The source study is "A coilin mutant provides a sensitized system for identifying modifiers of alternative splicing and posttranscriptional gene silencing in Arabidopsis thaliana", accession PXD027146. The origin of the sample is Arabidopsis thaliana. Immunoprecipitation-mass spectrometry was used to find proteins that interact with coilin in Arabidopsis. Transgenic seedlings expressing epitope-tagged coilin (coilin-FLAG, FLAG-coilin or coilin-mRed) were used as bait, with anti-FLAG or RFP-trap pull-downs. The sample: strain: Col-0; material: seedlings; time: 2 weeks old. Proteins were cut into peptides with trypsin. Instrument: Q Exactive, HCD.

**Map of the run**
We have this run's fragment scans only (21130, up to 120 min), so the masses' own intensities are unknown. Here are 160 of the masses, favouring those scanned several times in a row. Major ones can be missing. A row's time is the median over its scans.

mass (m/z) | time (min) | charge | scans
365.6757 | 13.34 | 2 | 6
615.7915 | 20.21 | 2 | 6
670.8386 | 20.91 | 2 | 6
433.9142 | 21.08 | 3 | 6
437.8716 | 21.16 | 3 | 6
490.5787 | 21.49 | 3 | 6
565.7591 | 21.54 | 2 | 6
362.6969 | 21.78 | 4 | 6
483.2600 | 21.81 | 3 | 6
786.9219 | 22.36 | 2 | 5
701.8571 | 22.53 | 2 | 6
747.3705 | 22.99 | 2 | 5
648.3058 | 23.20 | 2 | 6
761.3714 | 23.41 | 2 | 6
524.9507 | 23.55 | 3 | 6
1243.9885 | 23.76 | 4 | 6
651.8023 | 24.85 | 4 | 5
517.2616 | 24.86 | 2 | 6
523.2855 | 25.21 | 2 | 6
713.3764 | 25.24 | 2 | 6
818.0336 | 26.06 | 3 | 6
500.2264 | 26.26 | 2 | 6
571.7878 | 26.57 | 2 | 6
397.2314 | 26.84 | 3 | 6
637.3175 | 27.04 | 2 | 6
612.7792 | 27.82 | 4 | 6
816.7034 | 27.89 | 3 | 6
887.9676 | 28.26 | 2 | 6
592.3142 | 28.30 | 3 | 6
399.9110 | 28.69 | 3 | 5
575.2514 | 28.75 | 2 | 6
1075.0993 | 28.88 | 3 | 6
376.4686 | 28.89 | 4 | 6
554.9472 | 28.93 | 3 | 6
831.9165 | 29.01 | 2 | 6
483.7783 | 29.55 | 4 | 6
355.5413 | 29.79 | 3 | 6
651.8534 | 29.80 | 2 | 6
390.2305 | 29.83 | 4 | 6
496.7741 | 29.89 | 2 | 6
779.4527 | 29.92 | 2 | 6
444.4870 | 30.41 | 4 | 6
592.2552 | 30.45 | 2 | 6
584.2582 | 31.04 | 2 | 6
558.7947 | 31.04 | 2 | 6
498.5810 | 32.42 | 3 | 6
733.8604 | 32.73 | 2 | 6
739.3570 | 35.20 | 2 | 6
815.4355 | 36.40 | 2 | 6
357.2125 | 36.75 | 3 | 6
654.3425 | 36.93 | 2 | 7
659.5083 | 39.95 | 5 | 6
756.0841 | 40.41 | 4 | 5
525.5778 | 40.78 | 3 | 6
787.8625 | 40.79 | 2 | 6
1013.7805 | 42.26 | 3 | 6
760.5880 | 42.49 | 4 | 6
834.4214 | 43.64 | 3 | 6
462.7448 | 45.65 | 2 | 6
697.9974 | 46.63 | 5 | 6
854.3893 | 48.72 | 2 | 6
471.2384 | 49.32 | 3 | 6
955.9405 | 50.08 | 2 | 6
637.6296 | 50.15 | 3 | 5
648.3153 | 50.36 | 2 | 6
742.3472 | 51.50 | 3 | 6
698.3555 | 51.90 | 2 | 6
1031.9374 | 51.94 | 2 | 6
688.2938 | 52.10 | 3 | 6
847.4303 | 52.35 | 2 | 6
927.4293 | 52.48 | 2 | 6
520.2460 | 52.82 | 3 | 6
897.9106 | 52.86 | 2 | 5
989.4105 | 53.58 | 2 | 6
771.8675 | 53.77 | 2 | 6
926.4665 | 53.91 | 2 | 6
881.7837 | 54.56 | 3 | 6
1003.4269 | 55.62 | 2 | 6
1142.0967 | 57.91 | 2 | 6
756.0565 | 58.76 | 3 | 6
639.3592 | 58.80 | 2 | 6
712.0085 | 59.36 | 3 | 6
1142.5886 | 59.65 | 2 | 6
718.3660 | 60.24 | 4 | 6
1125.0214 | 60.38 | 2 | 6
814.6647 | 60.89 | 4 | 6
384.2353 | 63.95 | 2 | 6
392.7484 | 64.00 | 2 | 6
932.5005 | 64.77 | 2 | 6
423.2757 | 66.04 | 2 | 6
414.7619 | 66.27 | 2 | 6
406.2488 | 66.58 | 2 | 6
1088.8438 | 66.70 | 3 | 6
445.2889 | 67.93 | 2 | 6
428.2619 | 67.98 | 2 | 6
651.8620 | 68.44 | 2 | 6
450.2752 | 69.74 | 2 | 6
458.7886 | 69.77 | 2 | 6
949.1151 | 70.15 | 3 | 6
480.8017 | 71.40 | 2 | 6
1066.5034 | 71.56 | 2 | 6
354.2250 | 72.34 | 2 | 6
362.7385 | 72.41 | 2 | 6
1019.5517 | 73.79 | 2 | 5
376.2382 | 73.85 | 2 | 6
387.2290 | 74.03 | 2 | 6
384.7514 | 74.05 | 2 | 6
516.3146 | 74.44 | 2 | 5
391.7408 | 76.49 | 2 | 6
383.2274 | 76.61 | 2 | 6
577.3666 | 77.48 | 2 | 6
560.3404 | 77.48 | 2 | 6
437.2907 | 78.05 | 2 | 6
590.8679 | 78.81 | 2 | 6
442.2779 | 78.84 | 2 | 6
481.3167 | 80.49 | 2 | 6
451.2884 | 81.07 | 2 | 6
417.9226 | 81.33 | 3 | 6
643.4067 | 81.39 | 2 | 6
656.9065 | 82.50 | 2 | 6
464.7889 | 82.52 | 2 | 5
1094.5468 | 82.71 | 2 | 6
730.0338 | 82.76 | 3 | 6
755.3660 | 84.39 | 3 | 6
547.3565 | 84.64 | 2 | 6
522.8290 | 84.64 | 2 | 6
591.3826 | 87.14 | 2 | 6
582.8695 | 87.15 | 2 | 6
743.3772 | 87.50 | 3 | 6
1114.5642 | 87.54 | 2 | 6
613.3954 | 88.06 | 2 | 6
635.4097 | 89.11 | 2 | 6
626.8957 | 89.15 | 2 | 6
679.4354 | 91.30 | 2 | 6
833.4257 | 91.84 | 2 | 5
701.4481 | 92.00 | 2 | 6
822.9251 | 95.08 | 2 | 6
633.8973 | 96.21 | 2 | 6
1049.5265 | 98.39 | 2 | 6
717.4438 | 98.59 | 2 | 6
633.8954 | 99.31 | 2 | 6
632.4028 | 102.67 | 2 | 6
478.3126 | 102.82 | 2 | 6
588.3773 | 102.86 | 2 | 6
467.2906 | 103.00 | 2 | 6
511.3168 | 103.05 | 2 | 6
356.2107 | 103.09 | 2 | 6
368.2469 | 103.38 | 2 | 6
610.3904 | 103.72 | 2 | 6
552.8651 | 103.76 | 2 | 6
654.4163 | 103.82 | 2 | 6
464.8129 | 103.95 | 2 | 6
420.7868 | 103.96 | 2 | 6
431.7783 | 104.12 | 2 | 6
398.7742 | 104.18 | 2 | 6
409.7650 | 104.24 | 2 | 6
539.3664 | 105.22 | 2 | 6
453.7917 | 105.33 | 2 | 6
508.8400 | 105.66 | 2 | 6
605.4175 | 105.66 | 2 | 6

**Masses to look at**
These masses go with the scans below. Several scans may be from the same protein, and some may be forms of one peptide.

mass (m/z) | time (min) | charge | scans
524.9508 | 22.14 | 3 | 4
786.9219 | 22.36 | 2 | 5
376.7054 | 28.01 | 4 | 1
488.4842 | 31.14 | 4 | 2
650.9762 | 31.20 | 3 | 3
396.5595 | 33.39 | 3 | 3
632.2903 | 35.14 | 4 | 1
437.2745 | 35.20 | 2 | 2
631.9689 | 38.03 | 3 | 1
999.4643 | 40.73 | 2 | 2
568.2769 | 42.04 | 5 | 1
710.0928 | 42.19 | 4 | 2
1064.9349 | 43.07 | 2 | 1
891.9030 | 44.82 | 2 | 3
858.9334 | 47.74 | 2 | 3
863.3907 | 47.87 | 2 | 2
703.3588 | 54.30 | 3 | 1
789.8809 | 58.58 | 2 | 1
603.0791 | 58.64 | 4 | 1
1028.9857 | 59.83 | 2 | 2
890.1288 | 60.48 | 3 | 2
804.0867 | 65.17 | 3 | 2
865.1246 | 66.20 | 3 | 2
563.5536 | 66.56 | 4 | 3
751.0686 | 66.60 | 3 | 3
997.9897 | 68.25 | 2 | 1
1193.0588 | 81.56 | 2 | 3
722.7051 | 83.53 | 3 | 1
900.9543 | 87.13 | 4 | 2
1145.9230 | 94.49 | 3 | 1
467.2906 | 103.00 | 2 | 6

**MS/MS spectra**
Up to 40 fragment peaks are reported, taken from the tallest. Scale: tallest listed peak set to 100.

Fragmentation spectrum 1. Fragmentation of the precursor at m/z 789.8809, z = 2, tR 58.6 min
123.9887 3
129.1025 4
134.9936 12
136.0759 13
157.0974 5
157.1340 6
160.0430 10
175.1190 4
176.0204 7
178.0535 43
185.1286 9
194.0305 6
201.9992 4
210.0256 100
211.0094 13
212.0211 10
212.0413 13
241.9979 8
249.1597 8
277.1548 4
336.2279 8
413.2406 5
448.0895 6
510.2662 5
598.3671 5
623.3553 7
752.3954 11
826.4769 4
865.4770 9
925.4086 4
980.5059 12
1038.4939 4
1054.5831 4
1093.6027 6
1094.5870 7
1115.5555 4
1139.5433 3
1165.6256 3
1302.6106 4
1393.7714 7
Peaks accounted for:
  129.1025 y1-H2O
  136.0759 imm(Y)
  249.1597 a2
  277.1548 b2
  925.4086 y7
  1038.4939 y8
  1139.5433 y9
  1302.6106 y10
Ranked matches:
1) YLYTLC[+57.0215]VFDQEK (90%)

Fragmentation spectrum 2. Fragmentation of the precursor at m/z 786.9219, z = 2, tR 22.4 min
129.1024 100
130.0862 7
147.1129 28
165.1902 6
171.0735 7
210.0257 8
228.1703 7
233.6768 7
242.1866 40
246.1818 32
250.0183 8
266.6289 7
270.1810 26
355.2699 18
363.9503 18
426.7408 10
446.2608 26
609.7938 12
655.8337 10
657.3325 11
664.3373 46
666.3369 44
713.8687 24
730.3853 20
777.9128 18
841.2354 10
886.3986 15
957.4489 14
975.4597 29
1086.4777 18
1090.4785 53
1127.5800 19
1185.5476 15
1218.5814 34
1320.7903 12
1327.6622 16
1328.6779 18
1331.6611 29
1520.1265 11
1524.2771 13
Peaks accounted for:
  129.1024 y1-H2O
  130.0862 y1-NH3
  147.1129 y1
  228.1703 y2-H2O
  242.1866 b2
  246.1818 y2
  355.2699 b3
  609.7938 y11++
  657.3325 y12-H2O++
  664.3373 b12++
  666.3369 y12++
  713.8687 b13++
  777.9128 precursor-H2O++
  1218.5814 y11
  1327.6622 b12
  1331.6611 y12
Ranked matches:
1) KLIADNC[+57.0215]ASKEPVK (80%)
2) KLIADNC[+57.0215]ASKPEVK (5%)
3) something else (15%)
The order of two neighbouring residues is in doubt.

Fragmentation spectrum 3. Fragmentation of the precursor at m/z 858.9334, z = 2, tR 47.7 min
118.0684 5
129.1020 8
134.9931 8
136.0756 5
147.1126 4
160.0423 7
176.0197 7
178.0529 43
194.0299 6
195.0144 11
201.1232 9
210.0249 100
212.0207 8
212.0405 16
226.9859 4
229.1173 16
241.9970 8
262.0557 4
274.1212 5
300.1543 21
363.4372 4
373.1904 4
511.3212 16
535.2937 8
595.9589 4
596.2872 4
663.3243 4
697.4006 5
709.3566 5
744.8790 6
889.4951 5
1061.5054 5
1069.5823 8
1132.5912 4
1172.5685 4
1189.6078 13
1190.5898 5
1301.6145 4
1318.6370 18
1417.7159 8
Peaks accounted for:
  129.1020 y1-H2O
  147.1126 y1
  201.1232 a2
  229.1173 b2
  300.1543 b3
  663.3243 y5
  709.3566 y12++
  744.8790 y13++
  889.4951 y7
  1132.5912 y9
  1172.5685 y10-NH3
  1189.6078 y10
  1301.6145 y11-NH3
  1318.6370 y11
  1417.7159 y12
Ranked matches:
1) DLAVEGNEIIREAC[+57.0215]K (99%)

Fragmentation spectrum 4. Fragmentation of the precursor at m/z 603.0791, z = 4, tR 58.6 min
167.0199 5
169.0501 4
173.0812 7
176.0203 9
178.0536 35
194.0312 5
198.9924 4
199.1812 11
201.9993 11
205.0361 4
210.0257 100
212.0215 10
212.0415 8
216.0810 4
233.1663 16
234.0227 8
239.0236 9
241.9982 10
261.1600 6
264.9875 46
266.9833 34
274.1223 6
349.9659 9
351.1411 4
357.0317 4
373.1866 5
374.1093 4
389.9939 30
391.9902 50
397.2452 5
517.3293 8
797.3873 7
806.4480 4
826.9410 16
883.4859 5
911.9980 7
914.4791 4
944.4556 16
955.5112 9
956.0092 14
Peaks accounted for:
  199.1812 a2
  806.4480 y7
  826.9410 y14++
  883.4859 y15++
  911.9980 y16++
  955.5112 y17++
  956.0092 y17++ iso1
Ranked matches:
1) LLSGESGISLIDRFDASKFPTR (60%)
2) something else (40%)

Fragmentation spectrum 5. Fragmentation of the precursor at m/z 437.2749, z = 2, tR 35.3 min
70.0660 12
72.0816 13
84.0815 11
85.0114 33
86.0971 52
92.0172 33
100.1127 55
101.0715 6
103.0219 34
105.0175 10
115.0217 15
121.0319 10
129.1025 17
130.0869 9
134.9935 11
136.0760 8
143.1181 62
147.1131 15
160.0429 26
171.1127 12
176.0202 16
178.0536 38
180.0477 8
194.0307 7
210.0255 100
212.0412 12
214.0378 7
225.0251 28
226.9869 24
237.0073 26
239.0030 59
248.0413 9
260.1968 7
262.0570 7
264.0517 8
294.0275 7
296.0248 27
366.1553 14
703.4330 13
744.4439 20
Peaks accounted for:
  84.0815 imm(K-NH3)
  86.0971 imm(L/I)
  101.0715 imm(Q)
  129.1025 y1-H2O
  130.0869 y1-NH3
  143.1181 a2
  147.1131 y1
  171.1127 b2
  260.1968 y2
  703.4330 y6
Ranked matches:
1) GLTTQLLK (90%)

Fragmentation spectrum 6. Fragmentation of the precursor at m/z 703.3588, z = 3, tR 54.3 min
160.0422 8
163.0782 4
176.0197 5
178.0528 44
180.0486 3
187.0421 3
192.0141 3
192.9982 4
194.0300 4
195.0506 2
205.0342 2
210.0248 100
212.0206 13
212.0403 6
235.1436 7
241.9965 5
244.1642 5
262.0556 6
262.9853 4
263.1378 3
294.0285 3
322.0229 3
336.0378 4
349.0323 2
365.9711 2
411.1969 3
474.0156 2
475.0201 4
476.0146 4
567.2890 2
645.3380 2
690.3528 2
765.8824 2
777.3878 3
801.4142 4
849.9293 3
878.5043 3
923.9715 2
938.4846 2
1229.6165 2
Peaks accounted for:
  235.1436 a2
  244.1642 y2
  263.1378 b2
  645.3380 y7
  765.8824 y16++
  801.4142 y9
  849.9293 y18++
  938.4846 y10
  1229.6165 y13
Ranked matches:
1) YVFPASTLGYAHGVAAGMAPK (90%)

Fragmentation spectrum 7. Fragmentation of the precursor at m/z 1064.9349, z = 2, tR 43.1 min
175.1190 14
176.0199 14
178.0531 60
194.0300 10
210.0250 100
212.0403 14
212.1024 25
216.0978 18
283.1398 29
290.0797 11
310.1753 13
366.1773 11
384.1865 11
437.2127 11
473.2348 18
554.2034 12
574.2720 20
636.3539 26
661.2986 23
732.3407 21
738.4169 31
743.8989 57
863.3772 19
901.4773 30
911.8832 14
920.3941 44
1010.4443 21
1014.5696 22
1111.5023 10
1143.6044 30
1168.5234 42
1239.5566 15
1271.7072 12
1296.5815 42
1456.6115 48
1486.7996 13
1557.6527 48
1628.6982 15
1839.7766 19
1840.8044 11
Peaks accounted for:
  175.1190 y1
  212.1024 int(PN)
  283.1398 int(PNA)
  290.0797 b2
  384.1865 int(PNAT)
  437.2127 y3
  554.2034 b5-H2O
  574.2720 y4
  661.2986 y5
  732.3407 y6
  863.3772 y7
  911.8832 y17-NH3++
  920.3941 y17++
  1010.4443 y8
  1111.5023 y9
  1168.5234 y10
  1239.5566 y11
  1296.5815 y12
  1456.6115 y13
  1557.6527 y14
  1628.6982 y15
  1839.7766 y17
Ranked matches:
1) EC[+57.0215]PNATC[+57.0215]GAGTFMASHFDR (99%)

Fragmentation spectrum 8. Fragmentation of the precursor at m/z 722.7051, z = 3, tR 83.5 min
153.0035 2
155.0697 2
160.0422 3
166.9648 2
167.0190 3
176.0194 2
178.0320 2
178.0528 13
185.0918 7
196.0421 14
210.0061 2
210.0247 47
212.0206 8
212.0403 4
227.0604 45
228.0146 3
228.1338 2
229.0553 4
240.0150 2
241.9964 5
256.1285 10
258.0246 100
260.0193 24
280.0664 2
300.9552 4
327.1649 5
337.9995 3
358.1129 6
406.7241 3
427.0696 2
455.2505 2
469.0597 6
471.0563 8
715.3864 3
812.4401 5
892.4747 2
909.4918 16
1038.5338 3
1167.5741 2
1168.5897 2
Peaks accounted for:
  185.0918 b2
  228.1338 a3
  256.1285 b3
  327.1649 b4
  406.7241 y7++
  455.2505 y8++
  715.3864 y6
  812.4401 y7
  909.4918 y8
  1038.5338 y9
  1167.5741 y10
Ranked matches:
1) [+42.0106]-AAAAFGQLNLEEPPPIWGSR (90%)

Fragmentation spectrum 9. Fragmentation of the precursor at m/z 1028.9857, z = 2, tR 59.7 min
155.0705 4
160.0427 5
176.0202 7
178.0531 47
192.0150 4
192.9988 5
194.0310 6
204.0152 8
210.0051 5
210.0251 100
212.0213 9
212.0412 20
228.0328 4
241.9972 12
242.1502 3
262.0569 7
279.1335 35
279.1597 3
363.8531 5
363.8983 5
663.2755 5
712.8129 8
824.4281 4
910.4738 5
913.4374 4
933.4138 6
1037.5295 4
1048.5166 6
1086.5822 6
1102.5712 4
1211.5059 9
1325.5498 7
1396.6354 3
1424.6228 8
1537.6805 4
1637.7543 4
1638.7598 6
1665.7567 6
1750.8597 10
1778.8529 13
Peaks accounted for:
  242.1502 int(IGA)
  279.1335 y2
  663.2755 b11++
  712.8129 b12++
  933.4138 b8
  1211.5059 b10
  1325.5498 b11
  1424.6228 b12
  1537.6805 b13
  1665.7567 b15
  1750.8597 a16
  1778.8529 b16
Ranked matches:
1) MTEVNRSDYDNVIGALPY (90%)

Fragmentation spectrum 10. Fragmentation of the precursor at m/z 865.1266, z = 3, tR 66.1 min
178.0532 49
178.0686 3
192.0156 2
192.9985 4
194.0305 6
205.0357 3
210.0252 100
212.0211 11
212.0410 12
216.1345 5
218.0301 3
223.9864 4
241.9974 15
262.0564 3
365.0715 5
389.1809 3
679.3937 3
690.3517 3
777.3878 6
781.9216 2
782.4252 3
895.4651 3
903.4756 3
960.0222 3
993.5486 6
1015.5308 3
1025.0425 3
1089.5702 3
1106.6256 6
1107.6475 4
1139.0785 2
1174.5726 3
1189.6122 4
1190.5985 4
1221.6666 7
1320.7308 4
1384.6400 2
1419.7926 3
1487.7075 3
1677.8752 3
Peaks accounted for:
  216.1345 b2
  679.3937 y5
  903.4756 y15++
  960.0222 y16++
  993.5486 y8
  1015.5308 y17-NH3++
  1106.6256 y9
  1139.0785 y19++
  1174.5726 b10
  1189.6122 y20++
  1221.6666 y10
  1320.7308 y11
  1419.7926 y12
  1487.7075 b13
  1677.8752 y14
Ranked matches:
1) SKTTEQLQEEVVDLKGELFMLR (99%)

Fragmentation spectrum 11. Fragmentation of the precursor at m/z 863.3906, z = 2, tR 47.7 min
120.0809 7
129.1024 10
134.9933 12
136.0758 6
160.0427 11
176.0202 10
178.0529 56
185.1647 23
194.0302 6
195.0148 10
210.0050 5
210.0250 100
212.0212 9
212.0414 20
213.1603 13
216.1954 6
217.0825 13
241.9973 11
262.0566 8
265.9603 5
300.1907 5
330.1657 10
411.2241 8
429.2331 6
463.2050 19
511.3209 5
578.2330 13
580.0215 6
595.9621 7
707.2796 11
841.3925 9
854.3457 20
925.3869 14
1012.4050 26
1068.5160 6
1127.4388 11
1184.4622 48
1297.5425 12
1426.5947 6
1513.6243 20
Peaks accounted for:
  120.0809 imm(F)
  185.1647 a2
  213.1603 b2
  217.0825 int(SE)
  300.1907 b3
  330.1657 int(ISE)
  411.2241 b4-H2O
  429.2331 b4
  463.2050 y4
  578.2330 y5
  707.2796 y6
  854.3457 y7
  925.3869 y8
  1012.4050 y9
  1127.4388 y10
  1184.4622 y11
  1297.5425 y12
  1426.5947 y13
  1513.6243 y14
Ranked matches:
1) VISELGDSAFEDQCGR (99%)

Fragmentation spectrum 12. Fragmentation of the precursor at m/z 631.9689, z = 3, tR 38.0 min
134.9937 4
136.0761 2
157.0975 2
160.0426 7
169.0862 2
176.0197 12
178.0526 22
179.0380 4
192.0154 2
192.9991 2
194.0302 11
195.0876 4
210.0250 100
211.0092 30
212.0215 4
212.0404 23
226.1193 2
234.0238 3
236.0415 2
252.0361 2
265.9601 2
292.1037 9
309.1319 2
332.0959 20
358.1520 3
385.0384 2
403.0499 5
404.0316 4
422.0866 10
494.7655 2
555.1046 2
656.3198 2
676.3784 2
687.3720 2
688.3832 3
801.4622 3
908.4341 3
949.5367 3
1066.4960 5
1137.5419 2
Peaks accounted for:
  136.0761 imm(Y)
  195.0876 b2
  358.1520 b3
  656.3198 b6
  676.3784 y5
  908.4341 y7
  1066.4960 y9
  1137.5419 y10
Ranked matches:
1) GHYLNATAGTCEEMIKR (45%)
2) GHYLNATAGTCEEMLKR (45%)
Leucine and isoleucine cannot be told apart here.

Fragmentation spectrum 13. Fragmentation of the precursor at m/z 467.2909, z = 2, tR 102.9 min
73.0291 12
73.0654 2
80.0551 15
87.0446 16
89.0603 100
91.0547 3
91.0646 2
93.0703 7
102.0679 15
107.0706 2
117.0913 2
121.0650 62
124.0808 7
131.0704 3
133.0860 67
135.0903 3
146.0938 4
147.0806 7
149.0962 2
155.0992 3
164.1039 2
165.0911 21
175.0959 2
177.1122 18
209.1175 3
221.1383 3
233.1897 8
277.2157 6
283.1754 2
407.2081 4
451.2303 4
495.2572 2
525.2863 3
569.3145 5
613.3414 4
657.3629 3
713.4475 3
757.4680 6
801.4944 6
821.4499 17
Peaks accounted for: no ion series assigned
Ranked matches: no reliable match

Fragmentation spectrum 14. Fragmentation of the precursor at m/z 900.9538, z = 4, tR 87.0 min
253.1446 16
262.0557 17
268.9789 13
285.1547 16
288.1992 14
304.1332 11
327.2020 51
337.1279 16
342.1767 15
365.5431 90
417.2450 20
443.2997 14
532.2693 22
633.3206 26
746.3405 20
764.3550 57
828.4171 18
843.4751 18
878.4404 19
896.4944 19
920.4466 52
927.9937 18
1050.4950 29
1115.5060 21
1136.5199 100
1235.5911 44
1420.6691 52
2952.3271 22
Peaks accounted for:
  285.1547 int(VNA)
  288.1992 y2
  327.2020 b3
  342.1767 int(NQV)
  417.2450 y3
  532.2693 y4
  633.3206 y5
  746.3405 y6-H2O
  764.3550 y6
  828.4171 b15++
  896.4944 b8
  920.4466 y8
  1136.5199 y10
  1235.5911 y11
  1420.6691 y13
Ranked matches:
1) VVQLTAFHPFESALDALNQVNAVSEGVMTDELR (90%)

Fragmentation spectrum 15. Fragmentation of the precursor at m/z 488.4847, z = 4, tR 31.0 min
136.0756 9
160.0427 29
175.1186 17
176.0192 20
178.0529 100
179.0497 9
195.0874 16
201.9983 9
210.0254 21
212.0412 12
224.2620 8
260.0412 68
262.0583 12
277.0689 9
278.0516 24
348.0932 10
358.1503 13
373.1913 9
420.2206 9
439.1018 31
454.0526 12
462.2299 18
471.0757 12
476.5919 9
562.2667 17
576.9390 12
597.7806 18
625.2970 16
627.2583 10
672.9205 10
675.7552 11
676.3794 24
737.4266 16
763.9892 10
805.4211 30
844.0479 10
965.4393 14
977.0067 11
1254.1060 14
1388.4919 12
Peaks accounted for:
  136.0756 imm(Y)
  175.1186 y1
  195.0874 b2
  358.1503 b3
  462.2299 int(YLNA)
  562.2667 y9++
  597.7806 y10++
  676.3794 y5
  805.4211 y6
Ranked matches:
1) GHYLNATAGTC[+57.0215]EEMIKR (50%)
2) GHYLNATAGTC[+57.0215]EEMLKR (50%)
Leucine and isoleucine cannot be told apart here.

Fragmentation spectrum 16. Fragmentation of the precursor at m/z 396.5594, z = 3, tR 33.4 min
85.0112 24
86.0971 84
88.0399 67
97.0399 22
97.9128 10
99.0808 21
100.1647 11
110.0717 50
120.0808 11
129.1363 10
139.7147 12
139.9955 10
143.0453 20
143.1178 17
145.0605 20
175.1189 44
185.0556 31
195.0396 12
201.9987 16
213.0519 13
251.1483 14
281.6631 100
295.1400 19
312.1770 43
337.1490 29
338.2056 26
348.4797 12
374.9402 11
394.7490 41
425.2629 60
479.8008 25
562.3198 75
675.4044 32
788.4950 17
Peaks accounted for:
  86.0971 imm(L/I)
  88.0399 a1
  110.0717 imm(H)
  175.1189 y1
  213.0519 b2-NH3
  251.1483 int(LH)
  281.6631 y4++
  312.1770 y2
  338.2056 y5++
  394.7490 y6++
  425.2629 y3
  479.8008 y8++
  562.3198 y4
  675.4044 y5
  788.4950 y6
Ranked matches:
1) DNGLLLHIHR (99%)

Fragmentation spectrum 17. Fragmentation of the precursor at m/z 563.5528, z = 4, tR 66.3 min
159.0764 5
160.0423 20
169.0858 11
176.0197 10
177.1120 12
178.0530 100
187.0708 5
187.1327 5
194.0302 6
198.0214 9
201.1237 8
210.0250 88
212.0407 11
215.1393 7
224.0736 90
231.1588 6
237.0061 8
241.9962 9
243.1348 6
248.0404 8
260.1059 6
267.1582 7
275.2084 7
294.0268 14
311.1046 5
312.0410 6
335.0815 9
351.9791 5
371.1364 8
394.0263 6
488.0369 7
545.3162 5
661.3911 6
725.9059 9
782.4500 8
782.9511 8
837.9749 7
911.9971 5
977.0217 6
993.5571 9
Peaks accounted for:
  159.0764 a2
  187.0708 b2
  275.2084 y2
  661.3911 y11++
  725.9059 y12++
  782.4500 y13++
  782.9511 y13++ iso1
  837.9749 y14-NH3++
  911.9971 y15++
  993.5571 y8
Ranked matches:
1) ADLEMQIESLKEELAYLKK (90%)

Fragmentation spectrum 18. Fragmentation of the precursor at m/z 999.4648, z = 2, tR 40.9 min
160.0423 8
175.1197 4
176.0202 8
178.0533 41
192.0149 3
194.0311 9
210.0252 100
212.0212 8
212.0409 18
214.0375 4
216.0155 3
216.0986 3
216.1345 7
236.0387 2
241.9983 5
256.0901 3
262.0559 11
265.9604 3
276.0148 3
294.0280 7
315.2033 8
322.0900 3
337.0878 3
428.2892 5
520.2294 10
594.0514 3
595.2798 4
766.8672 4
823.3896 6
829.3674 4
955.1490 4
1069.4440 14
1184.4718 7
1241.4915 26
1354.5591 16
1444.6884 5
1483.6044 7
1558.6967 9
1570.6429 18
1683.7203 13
Peaks accounted for:
  175.1197 y1
  216.1345 b2
  315.2033 b3
  428.2892 b4
  520.2294 y4
  1069.4440 y9
  1184.4718 y10
  1241.4915 y11
  1354.5591 y12
  1483.6044 y13
  1570.6429 y14
  1683.7203 y15
Ranked matches:
1) SKVISELGDSAFEDQC[+57.0215]GR (99%)

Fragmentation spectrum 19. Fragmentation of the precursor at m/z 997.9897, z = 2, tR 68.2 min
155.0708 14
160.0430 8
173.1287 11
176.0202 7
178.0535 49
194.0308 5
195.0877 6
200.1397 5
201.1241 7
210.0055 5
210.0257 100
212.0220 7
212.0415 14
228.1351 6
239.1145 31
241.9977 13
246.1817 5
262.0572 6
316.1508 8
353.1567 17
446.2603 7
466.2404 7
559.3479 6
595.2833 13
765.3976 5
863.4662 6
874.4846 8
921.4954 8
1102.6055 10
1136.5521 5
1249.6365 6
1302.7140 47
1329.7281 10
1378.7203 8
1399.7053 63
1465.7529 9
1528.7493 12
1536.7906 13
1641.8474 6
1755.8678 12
Peaks accounted for: no ion series assigned
Ranked matches: none found
Several fragments fit a peptide of similar m/z: THNLEPYFESFINNLR, 2+, precursor 997.49. Ions: b2 239.1145, b3 353.1567, b4 466.2404, b5 595.2833, y11 1399.7053, y12 1528.7493, y14 1755.8678

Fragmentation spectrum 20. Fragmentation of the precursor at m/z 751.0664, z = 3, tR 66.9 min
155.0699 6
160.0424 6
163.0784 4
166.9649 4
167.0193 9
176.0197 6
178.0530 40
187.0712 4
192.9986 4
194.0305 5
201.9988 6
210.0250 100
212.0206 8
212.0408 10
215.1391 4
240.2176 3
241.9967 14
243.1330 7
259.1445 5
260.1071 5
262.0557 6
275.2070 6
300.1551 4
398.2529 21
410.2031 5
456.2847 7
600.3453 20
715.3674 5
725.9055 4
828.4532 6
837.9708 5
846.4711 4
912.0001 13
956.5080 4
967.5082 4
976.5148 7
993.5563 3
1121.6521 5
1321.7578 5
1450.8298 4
Same neutral mass as scan 17, in a different charge state. Shared peaks include scan 17's b2, y2, y8, y12++ and y15++.
Peaks accounted for:
  187.0712 b2
  275.2070 y2
  300.1551 b3
  725.9055 y12++
  837.9708 y14-NH3++
  846.4711 y14++
  912.0001 y15++
  967.5082 y16-H2O++
  976.5148 y16++
  993.5563 y8
  1121.6521 y9
  1321.7578 y11
  1450.8298 y12
Ranked matches:
1) ADLEMQIESLKEELAYLKK (99%)

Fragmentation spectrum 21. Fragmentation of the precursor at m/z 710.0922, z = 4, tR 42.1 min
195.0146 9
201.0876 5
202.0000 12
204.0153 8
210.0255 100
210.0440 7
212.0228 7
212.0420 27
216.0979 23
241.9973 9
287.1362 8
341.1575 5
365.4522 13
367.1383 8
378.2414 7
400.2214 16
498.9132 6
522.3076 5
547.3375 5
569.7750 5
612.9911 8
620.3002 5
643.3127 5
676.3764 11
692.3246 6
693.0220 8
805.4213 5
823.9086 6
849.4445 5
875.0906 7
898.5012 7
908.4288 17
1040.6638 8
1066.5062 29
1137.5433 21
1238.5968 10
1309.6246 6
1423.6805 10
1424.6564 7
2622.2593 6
Peaks accounted for:
  216.0979 b2
  287.1362 b3
  400.2214 int(LNAT)
  547.3375 y4
  569.7750 b11++
  676.3764 y5
  805.4213 y6
  908.4288 y7
  1066.5062 y9
  1137.5433 y10
  1238.5968 y11
  1309.6246 y12
  1423.6805 y13
  2622.2593 y24
Ranked matches:
1) SQAETGEIKGHYLNATAGTCEEMIKR (45%)
2) SQAETGEIKGHYLNATAGTCEEMLKR (45%)
Leucine and isoleucine cannot be told apart here.

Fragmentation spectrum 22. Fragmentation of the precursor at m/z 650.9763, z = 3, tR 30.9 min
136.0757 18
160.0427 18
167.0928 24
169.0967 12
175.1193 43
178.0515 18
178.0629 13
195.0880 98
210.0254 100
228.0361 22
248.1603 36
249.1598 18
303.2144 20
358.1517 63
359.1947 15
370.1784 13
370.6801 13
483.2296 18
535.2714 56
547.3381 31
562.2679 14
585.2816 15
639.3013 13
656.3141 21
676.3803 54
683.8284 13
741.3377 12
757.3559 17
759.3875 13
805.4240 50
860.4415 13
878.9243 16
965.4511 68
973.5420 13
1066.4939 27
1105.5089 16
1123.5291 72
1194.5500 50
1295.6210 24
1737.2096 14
Peaks accounted for:
  136.0757 imm(Y)
  167.0928 a2
  175.1193 y1
  195.0880 b2
  303.2144 y2
  358.1517 b3
  370.1784 b7-H2O++
  483.2296 y7++
  547.3381 y4
  562.2679 y9++
  585.2816 b5
  639.3013 y11-H2O++
  656.3141 b6
  676.3803 y5
  683.8284 y12++
  757.3559 b7
  805.4240 y6
  878.9243 y15++
  965.4511 y7
  1066.4939 y8
  1105.5089 y9-H2O
  1123.5291 y9
  1194.5500 y10
  1295.6210 y11
Ranked matches:
1) GHYLNATAGTC[+57.0215]EEMIKR (50%)
2) GHYLNATAGTC[+57.0215]EEMLKR (50%)
Leucine and isoleucine cannot be told apart here.

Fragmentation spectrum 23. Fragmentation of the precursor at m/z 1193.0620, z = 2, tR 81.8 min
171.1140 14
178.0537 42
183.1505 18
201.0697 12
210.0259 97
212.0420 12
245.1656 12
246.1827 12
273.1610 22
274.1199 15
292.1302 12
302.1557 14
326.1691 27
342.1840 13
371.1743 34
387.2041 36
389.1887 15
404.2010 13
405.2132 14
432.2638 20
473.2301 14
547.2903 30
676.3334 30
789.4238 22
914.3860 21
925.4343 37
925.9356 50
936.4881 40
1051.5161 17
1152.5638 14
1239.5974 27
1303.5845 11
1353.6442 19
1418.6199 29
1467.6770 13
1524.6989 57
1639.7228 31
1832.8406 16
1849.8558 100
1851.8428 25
Peaks accounted for:
  171.1140 b2
  246.1827 y2
  302.1557 b3
  371.1743 b4-H2O
  389.1887 b4
  432.2638 y3
  547.2903 y4
  676.3334 y5
  789.4238 y6
  925.4343 y16++
  925.9356 y16++ iso1
  936.4881 y7
  1051.5161 y8
  1152.5638 y9
  1239.5974 y10
  1353.6442 y11
  1467.6770 y12
  1524.6989 y13
  1639.7228 y14
  1832.8406 y16-NH3
  1849.8558 y16
Ranked matches:
1) GLMSFPLDGNNSTDFIEDWVK (99%)

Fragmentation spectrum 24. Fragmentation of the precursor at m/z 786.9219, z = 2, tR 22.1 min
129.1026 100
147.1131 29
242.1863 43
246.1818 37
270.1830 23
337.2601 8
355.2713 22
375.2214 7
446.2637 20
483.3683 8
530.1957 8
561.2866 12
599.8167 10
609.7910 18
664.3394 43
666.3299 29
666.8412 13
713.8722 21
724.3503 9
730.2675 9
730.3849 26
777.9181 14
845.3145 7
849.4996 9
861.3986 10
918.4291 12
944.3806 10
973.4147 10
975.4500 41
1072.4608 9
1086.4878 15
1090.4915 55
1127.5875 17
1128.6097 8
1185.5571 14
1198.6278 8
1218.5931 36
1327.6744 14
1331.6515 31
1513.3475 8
Peaks accounted for:
  129.1026 y1-H2O
  147.1131 y1
  242.1863 b2
  246.1818 y2
  337.2601 b3-H2O
  355.2713 b3
  375.2214 y3
  599.8167 b11++
  609.7910 y11++
  664.3394 b12++
  666.3299 y12++
  713.8722 b13++
  777.9181 precursor-H2O++
  1198.6278 b11
  1327.6744 b12
  1331.6515 y12
Ranked matches:
1) KLIADNC[+57.0215]ASKPEVK (55%)
2) KLIADNC[+57.0215]ASKEPVK (15%)
3) something else (30%)
The order of two neighbouring residues is in doubt.

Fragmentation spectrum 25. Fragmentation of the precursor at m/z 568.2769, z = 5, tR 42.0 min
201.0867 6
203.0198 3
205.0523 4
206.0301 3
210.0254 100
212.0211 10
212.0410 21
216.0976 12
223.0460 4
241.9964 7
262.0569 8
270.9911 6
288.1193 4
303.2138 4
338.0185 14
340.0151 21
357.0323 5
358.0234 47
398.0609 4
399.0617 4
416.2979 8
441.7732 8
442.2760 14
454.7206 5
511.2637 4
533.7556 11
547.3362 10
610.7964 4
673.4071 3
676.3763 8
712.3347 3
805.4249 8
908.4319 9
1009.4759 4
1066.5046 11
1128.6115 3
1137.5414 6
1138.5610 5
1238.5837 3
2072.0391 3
Peaks accounted for:
  216.0976 b2
  288.1193 int(ETG)
  303.2138 y2
  416.2979 y3
  454.7206 y7++
  533.7556 y9++
  547.3362 y4
  610.7964 y11-H2O++
  676.3763 y5
  712.3347 y13++
  805.4249 y6
  908.4319 y7
  1009.4759 y8
  1066.5046 y9
  1137.5414 y10
  1138.5610 b11
  1238.5837 y11
Ranked matches:
1) SQAETGEIKGHYLNATAGTCEEMIKR (50%)
2) SQAETGEIKGHYLNATAGTCEEMLKR (50%)
Leucine and isoleucine cannot be told apart here.

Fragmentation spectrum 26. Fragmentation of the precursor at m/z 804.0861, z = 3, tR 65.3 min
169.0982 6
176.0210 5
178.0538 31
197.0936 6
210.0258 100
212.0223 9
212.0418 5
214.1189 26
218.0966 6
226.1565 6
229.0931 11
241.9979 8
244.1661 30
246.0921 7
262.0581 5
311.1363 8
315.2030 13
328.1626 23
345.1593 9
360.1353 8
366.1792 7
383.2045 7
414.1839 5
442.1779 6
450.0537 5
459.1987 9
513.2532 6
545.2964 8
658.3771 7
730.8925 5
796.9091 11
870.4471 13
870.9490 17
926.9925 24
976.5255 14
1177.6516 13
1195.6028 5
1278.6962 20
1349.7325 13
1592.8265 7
Peaks accounted for:
  169.0982 int(AP)
  197.0936 b2-NH3
  214.1189 b2
  218.0966 int(NM-CO)
  226.1565 y2-H2O
  229.0931 int(NN)
  244.1661 y2
  246.0921 int(NM)
  311.1363 b3-NH3
  315.2030 y3
  328.1626 b3
  345.1593 int(NMV)
  360.1353 int(NNM)
  442.1779 b4-NH3
  459.1987 b4
  545.2964 y5
  658.3771 y6
  730.8925 y13-NH3++
  796.9091 y14++
  870.4471 y15++
  870.9490 y15++ iso1
  926.9925 y16++
  976.5255 y17++
  1177.6516 y10
  1278.6962 y11
  1349.7325 y12
  1592.8265 y14
Ranked matches:
1) VNNMVLFDQATYDKLLTEAPK (99%)

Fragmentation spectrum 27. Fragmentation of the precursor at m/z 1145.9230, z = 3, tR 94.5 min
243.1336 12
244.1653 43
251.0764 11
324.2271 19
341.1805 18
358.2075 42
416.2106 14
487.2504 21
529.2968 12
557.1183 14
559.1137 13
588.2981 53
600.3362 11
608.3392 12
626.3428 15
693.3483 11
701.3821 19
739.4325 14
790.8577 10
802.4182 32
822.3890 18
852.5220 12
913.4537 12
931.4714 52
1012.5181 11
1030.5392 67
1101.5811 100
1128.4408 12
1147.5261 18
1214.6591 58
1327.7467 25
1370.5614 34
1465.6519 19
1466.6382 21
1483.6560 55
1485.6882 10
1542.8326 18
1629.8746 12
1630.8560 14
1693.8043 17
Peaks accounted for:
  243.1336 b2
  244.1653 y2
  324.2271 int(IPI)
  341.1805 y3-NH3
  358.2075 y3
  487.2504 y4
  588.2981 y5
  693.3483 b6
  701.3821 y6
  822.3890 b7
  913.4537 y8-H2O
  931.4714 y8
  1030.5392 y9
  1101.5811 y10
  1214.6591 y11
  1327.7467 y12
  1370.5614 b12
  1465.6519 b13-H2O
  1466.6382 b13-NH3
  1483.6560 b13
  1542.8326 y15
  1629.8746 y16
  1693.8043 b15
Ranked matches:
1) ELLSSYEFNGDDIPIISGSALLAVETLTENPK (99%)

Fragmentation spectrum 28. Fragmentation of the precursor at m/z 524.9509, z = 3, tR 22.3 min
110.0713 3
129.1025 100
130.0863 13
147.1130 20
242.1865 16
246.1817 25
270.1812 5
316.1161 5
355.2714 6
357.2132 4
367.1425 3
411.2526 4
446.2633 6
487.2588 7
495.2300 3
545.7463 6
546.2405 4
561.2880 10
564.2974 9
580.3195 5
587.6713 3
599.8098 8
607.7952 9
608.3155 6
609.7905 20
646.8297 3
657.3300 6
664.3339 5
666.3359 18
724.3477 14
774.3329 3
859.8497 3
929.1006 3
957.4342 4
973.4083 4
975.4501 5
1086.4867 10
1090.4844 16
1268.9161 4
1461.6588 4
Peaks accounted for:
  129.1025 y1-H2O
  130.0863 y1-NH3
  147.1130 y1
  242.1865 b2
  246.1817 y2
  355.2714 b3
  609.7905 y11++
  657.3300 y12-H2O++
  664.3339 b12++
  666.3359 y12++
Ranked matches:
1) KLIADNC[+57.0215]ASKEPVK (90%)

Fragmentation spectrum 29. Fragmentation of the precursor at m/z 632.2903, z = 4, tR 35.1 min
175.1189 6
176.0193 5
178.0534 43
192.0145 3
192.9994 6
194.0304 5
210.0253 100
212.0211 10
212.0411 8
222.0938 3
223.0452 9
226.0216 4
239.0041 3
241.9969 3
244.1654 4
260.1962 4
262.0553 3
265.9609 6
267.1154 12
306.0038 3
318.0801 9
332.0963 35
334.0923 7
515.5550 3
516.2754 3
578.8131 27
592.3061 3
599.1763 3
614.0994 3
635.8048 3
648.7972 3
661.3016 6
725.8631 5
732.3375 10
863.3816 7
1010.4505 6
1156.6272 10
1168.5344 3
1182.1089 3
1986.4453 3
Against scan 7, this peptide measures about 397.28 Da heavier. Shared peaks include that scan's y1, y5, y6, y7, y8 and y10.
Peaks accounted for:
  175.1189 y1
  648.7972 y12++
  661.3016 y5
  732.3375 y6
  863.3816 y7
  1010.4505 y8
  1168.5344 y10
Ranked matches:
1) LRKEC[+57.0215]PNATC[+57.0215]GAGTFMASHFDR (90%)

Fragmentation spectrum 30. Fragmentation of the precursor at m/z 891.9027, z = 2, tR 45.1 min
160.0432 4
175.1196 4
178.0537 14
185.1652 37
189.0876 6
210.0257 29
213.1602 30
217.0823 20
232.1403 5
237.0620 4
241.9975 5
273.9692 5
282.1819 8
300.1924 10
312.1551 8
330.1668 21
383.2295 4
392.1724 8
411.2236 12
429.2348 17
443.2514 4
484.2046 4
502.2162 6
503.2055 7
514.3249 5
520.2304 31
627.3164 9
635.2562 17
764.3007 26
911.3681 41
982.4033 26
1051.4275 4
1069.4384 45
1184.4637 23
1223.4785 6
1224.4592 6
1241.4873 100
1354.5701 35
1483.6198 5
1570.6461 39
Compared with scan 11, this peptide measures about 57.02 Da heavier. Shared peaks include that scan's b2, b3 and b4. Shifted by that mass: scan 11's y4 to 520.2304, y5 to 635.2562, y6 to 764.3007, y7 to 911.3681, y8 to 982.4033.
Peaks accounted for:
  175.1196 y1
  185.1652 a2
  189.0876 int(SE-CO)
  213.1602 b2
  217.0823 int(SE)
  232.1403 y2
  282.1819 b3-H2O
  300.1924 b3
  312.1551 int(ISE-H2O)
  330.1668 int(ISE)
  392.1724 y3
  411.2236 b4-H2O
  429.2348 b4
  443.2514 int(ISEL)
  502.2162 y4-H2O
  503.2055 y4-NH3
  520.2304 y4
  635.2562 y5
  764.3007 y6
  911.3681 y7
  982.4033 y8
  1051.4275 y9-H2O
  1069.4384 y9
  1184.4637 y10
  1223.4785 y11-H2O
  1224.4592 y11-NH3
  1241.4873 y11
  1354.5701 y12
  1483.6198 y13
  1570.6461 y14
Ranked matches:
1) VISELGDSAFEDQC[+57.0215]GR (99%)

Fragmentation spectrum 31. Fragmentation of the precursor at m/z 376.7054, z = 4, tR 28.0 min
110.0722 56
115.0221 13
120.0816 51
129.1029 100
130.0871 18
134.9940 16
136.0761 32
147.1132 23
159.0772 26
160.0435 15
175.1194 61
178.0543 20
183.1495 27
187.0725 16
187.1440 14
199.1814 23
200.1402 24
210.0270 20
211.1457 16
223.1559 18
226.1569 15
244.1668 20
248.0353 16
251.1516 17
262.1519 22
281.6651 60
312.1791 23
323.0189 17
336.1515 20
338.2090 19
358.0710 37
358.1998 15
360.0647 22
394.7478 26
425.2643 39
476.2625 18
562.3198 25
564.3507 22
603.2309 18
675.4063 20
Relative to scan 16, this peptide measures about 316.14 Da heavier. Recurring here: scan 16's y1, y2, y3, y4, y4++, y5, y5++ and y6++.
Peaks accounted for:
  110.0722 imm(H)
  175.1194 y1
  281.6651 y4++
  312.1791 y2
  338.2090 y5++
  394.7478 y6++
  425.2643 y3
  562.3198 y4
  603.2309 b5
  675.4063 y5
Ranked matches:
1) C[+57.0215]RDNGLLLHIHR (99%)

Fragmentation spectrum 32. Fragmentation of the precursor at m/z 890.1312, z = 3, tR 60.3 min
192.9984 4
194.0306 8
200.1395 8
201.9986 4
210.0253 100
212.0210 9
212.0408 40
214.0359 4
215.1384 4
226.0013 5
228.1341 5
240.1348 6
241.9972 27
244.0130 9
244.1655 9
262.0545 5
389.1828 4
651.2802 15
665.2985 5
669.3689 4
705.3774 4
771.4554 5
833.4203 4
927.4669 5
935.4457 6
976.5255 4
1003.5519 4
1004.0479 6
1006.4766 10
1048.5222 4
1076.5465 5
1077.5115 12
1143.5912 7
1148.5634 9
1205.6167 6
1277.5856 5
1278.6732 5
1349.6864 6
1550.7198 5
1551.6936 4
Peaks accounted for:
  240.1348 b2-H2O
  244.1655 y2
  771.4554 y7
  976.5255 y17++
  1205.6167 y21++
  1278.6732 y11
Ranked matches:
1) EKVNNMVLFDQATYDKLLTEAPK selected as M+1 (60%)
2) something else (40%)

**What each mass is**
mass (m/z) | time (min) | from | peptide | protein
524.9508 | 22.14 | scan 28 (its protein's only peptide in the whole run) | KLIADNC[+57.0215]ASKEPVK | ANTR1 (rests on one peptide)
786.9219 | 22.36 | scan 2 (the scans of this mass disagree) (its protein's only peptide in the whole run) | KLIADNC[+57.0215]ASKEPVK (uncertain) | ANTR1, if the peptide is right (rests on one peptide)
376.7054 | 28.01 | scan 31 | C[+57.0215]RDNGLLLHIHR | rbcL
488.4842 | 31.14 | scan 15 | GHYLNATAGTC[+57.0215]EEMIKR (I or L uncertain) | rbcL (or a close relative)
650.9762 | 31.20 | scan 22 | GHYLNATAGTC[+57.0215]EEMIKR (I or L uncertain) | rbcL (or a close relative)
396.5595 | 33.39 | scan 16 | DNGLLLHIHR | rbcL
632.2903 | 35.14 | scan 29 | LRKEC[+57.0215]PNATC[+57.0215]GAGTFMASHFDR | RPS27AB (or a close relative)
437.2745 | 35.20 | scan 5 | GLTTQLLK | RPL17
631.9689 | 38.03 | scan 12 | GHYLNATAGTCEEMIKR (I or L uncertain) | rbcL (or a close relative)
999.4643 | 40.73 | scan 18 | SKVISELGDSAFEDQC[+57.0215]GR | BCA1
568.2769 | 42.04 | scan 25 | SQAETGEIKGHYLNATAGTCEEMIKR (I or L uncertain) | rbcL
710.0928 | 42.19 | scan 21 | SQAETGEIKGHYLNATAGTCEEMIKR (I or L uncertain) | rbcL
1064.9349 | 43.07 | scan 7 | EC[+57.0215]PNATC[+57.0215]GAGTFMASHFDR | RPS27AB (or a close relative)
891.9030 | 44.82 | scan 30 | VISELGDSAFEDQC[+57.0215]GR | BCA1
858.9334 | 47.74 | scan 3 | DLAVEGNEIIREAC[+57.0215]K | rbcL
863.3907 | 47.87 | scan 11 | VISELGDSAFEDQCGR | BCA1
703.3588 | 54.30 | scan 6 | YVFPASTLGYAHGVAAGMAPK | SBT1.5
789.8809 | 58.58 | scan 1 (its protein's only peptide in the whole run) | YLYTLC[+57.0215]VFDQEK | RPL38A (rests on one peptide)
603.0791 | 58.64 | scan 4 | LLSGESGISLIDRFDASKFPTR (uncertain) | KAS1, if the peptide is right
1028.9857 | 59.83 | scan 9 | MTEVNRSDYDNVIGALPY | RPL35
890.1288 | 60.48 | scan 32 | EKVNNMVLFDQATYDKLLTEAPK selected as M+1 (uncertain) | RPS25E, if the peptide is right
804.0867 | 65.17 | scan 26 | VNNMVLFDQATYDKLLTEAPK | RPS25E
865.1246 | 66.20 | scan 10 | SKTTEQLQEEVVDLKGELFMLR | RPL29
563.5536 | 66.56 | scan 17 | ADLEMQIESLKEELAYLKK | KRT14 of Homo sapiens (or a close relative), a contaminant
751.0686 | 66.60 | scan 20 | ADLEMQIESLKEELAYLKK | KRT14 of Homo sapiens (or a close relative), a contaminant
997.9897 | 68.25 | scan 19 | unknown | -
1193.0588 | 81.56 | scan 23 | GLMSFPLDGNNSTDFIEDWVK | BCA1 (or a close relative)
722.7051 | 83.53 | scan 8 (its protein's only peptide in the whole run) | [+42.0106]-AAAAFGQLNLEEPPPIWGSR | CDKC-2 (rests on one peptide)
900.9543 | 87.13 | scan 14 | VVQLTAFHPFESALDALNQVNAVSEGVMTDELR | Nucleolar protein 56 (A0A178WNA8)
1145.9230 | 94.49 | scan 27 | ELLSSYEFNGDDIPIISGSALLAVETLTENPK | TUFA
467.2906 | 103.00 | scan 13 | likely an ethoxylated polymer, one of a series with steps of C2H4O | -

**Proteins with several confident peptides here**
- Scans 3, 12, 15, 16, 21, 22, 25 and 31: 5 peptides of Ribulose bisphosphate carboxylase large chain (rbcL, O03042). These scans cover residues 228-253, 284-295 and 436-450 of its 479 residues. 1 of the peptides could also come from a close relative.
- Scans 7 and 29: 2 peptides of Ubiquitin-ribosomal protein eS31y fusion protein (RPS27AB, P59232). These scans cover residues 117-138 of its 157 residues. Each could also come from a close relative.
- Scans 11, 18, 23 and 30: 3 peptides of Beta carbonic anhydrase 1, chloroplastic (BCA1, P27140). These scans cover residues 235-255 and 262-279 of its 347 residues. 1 of the peptides could also come from a close relative.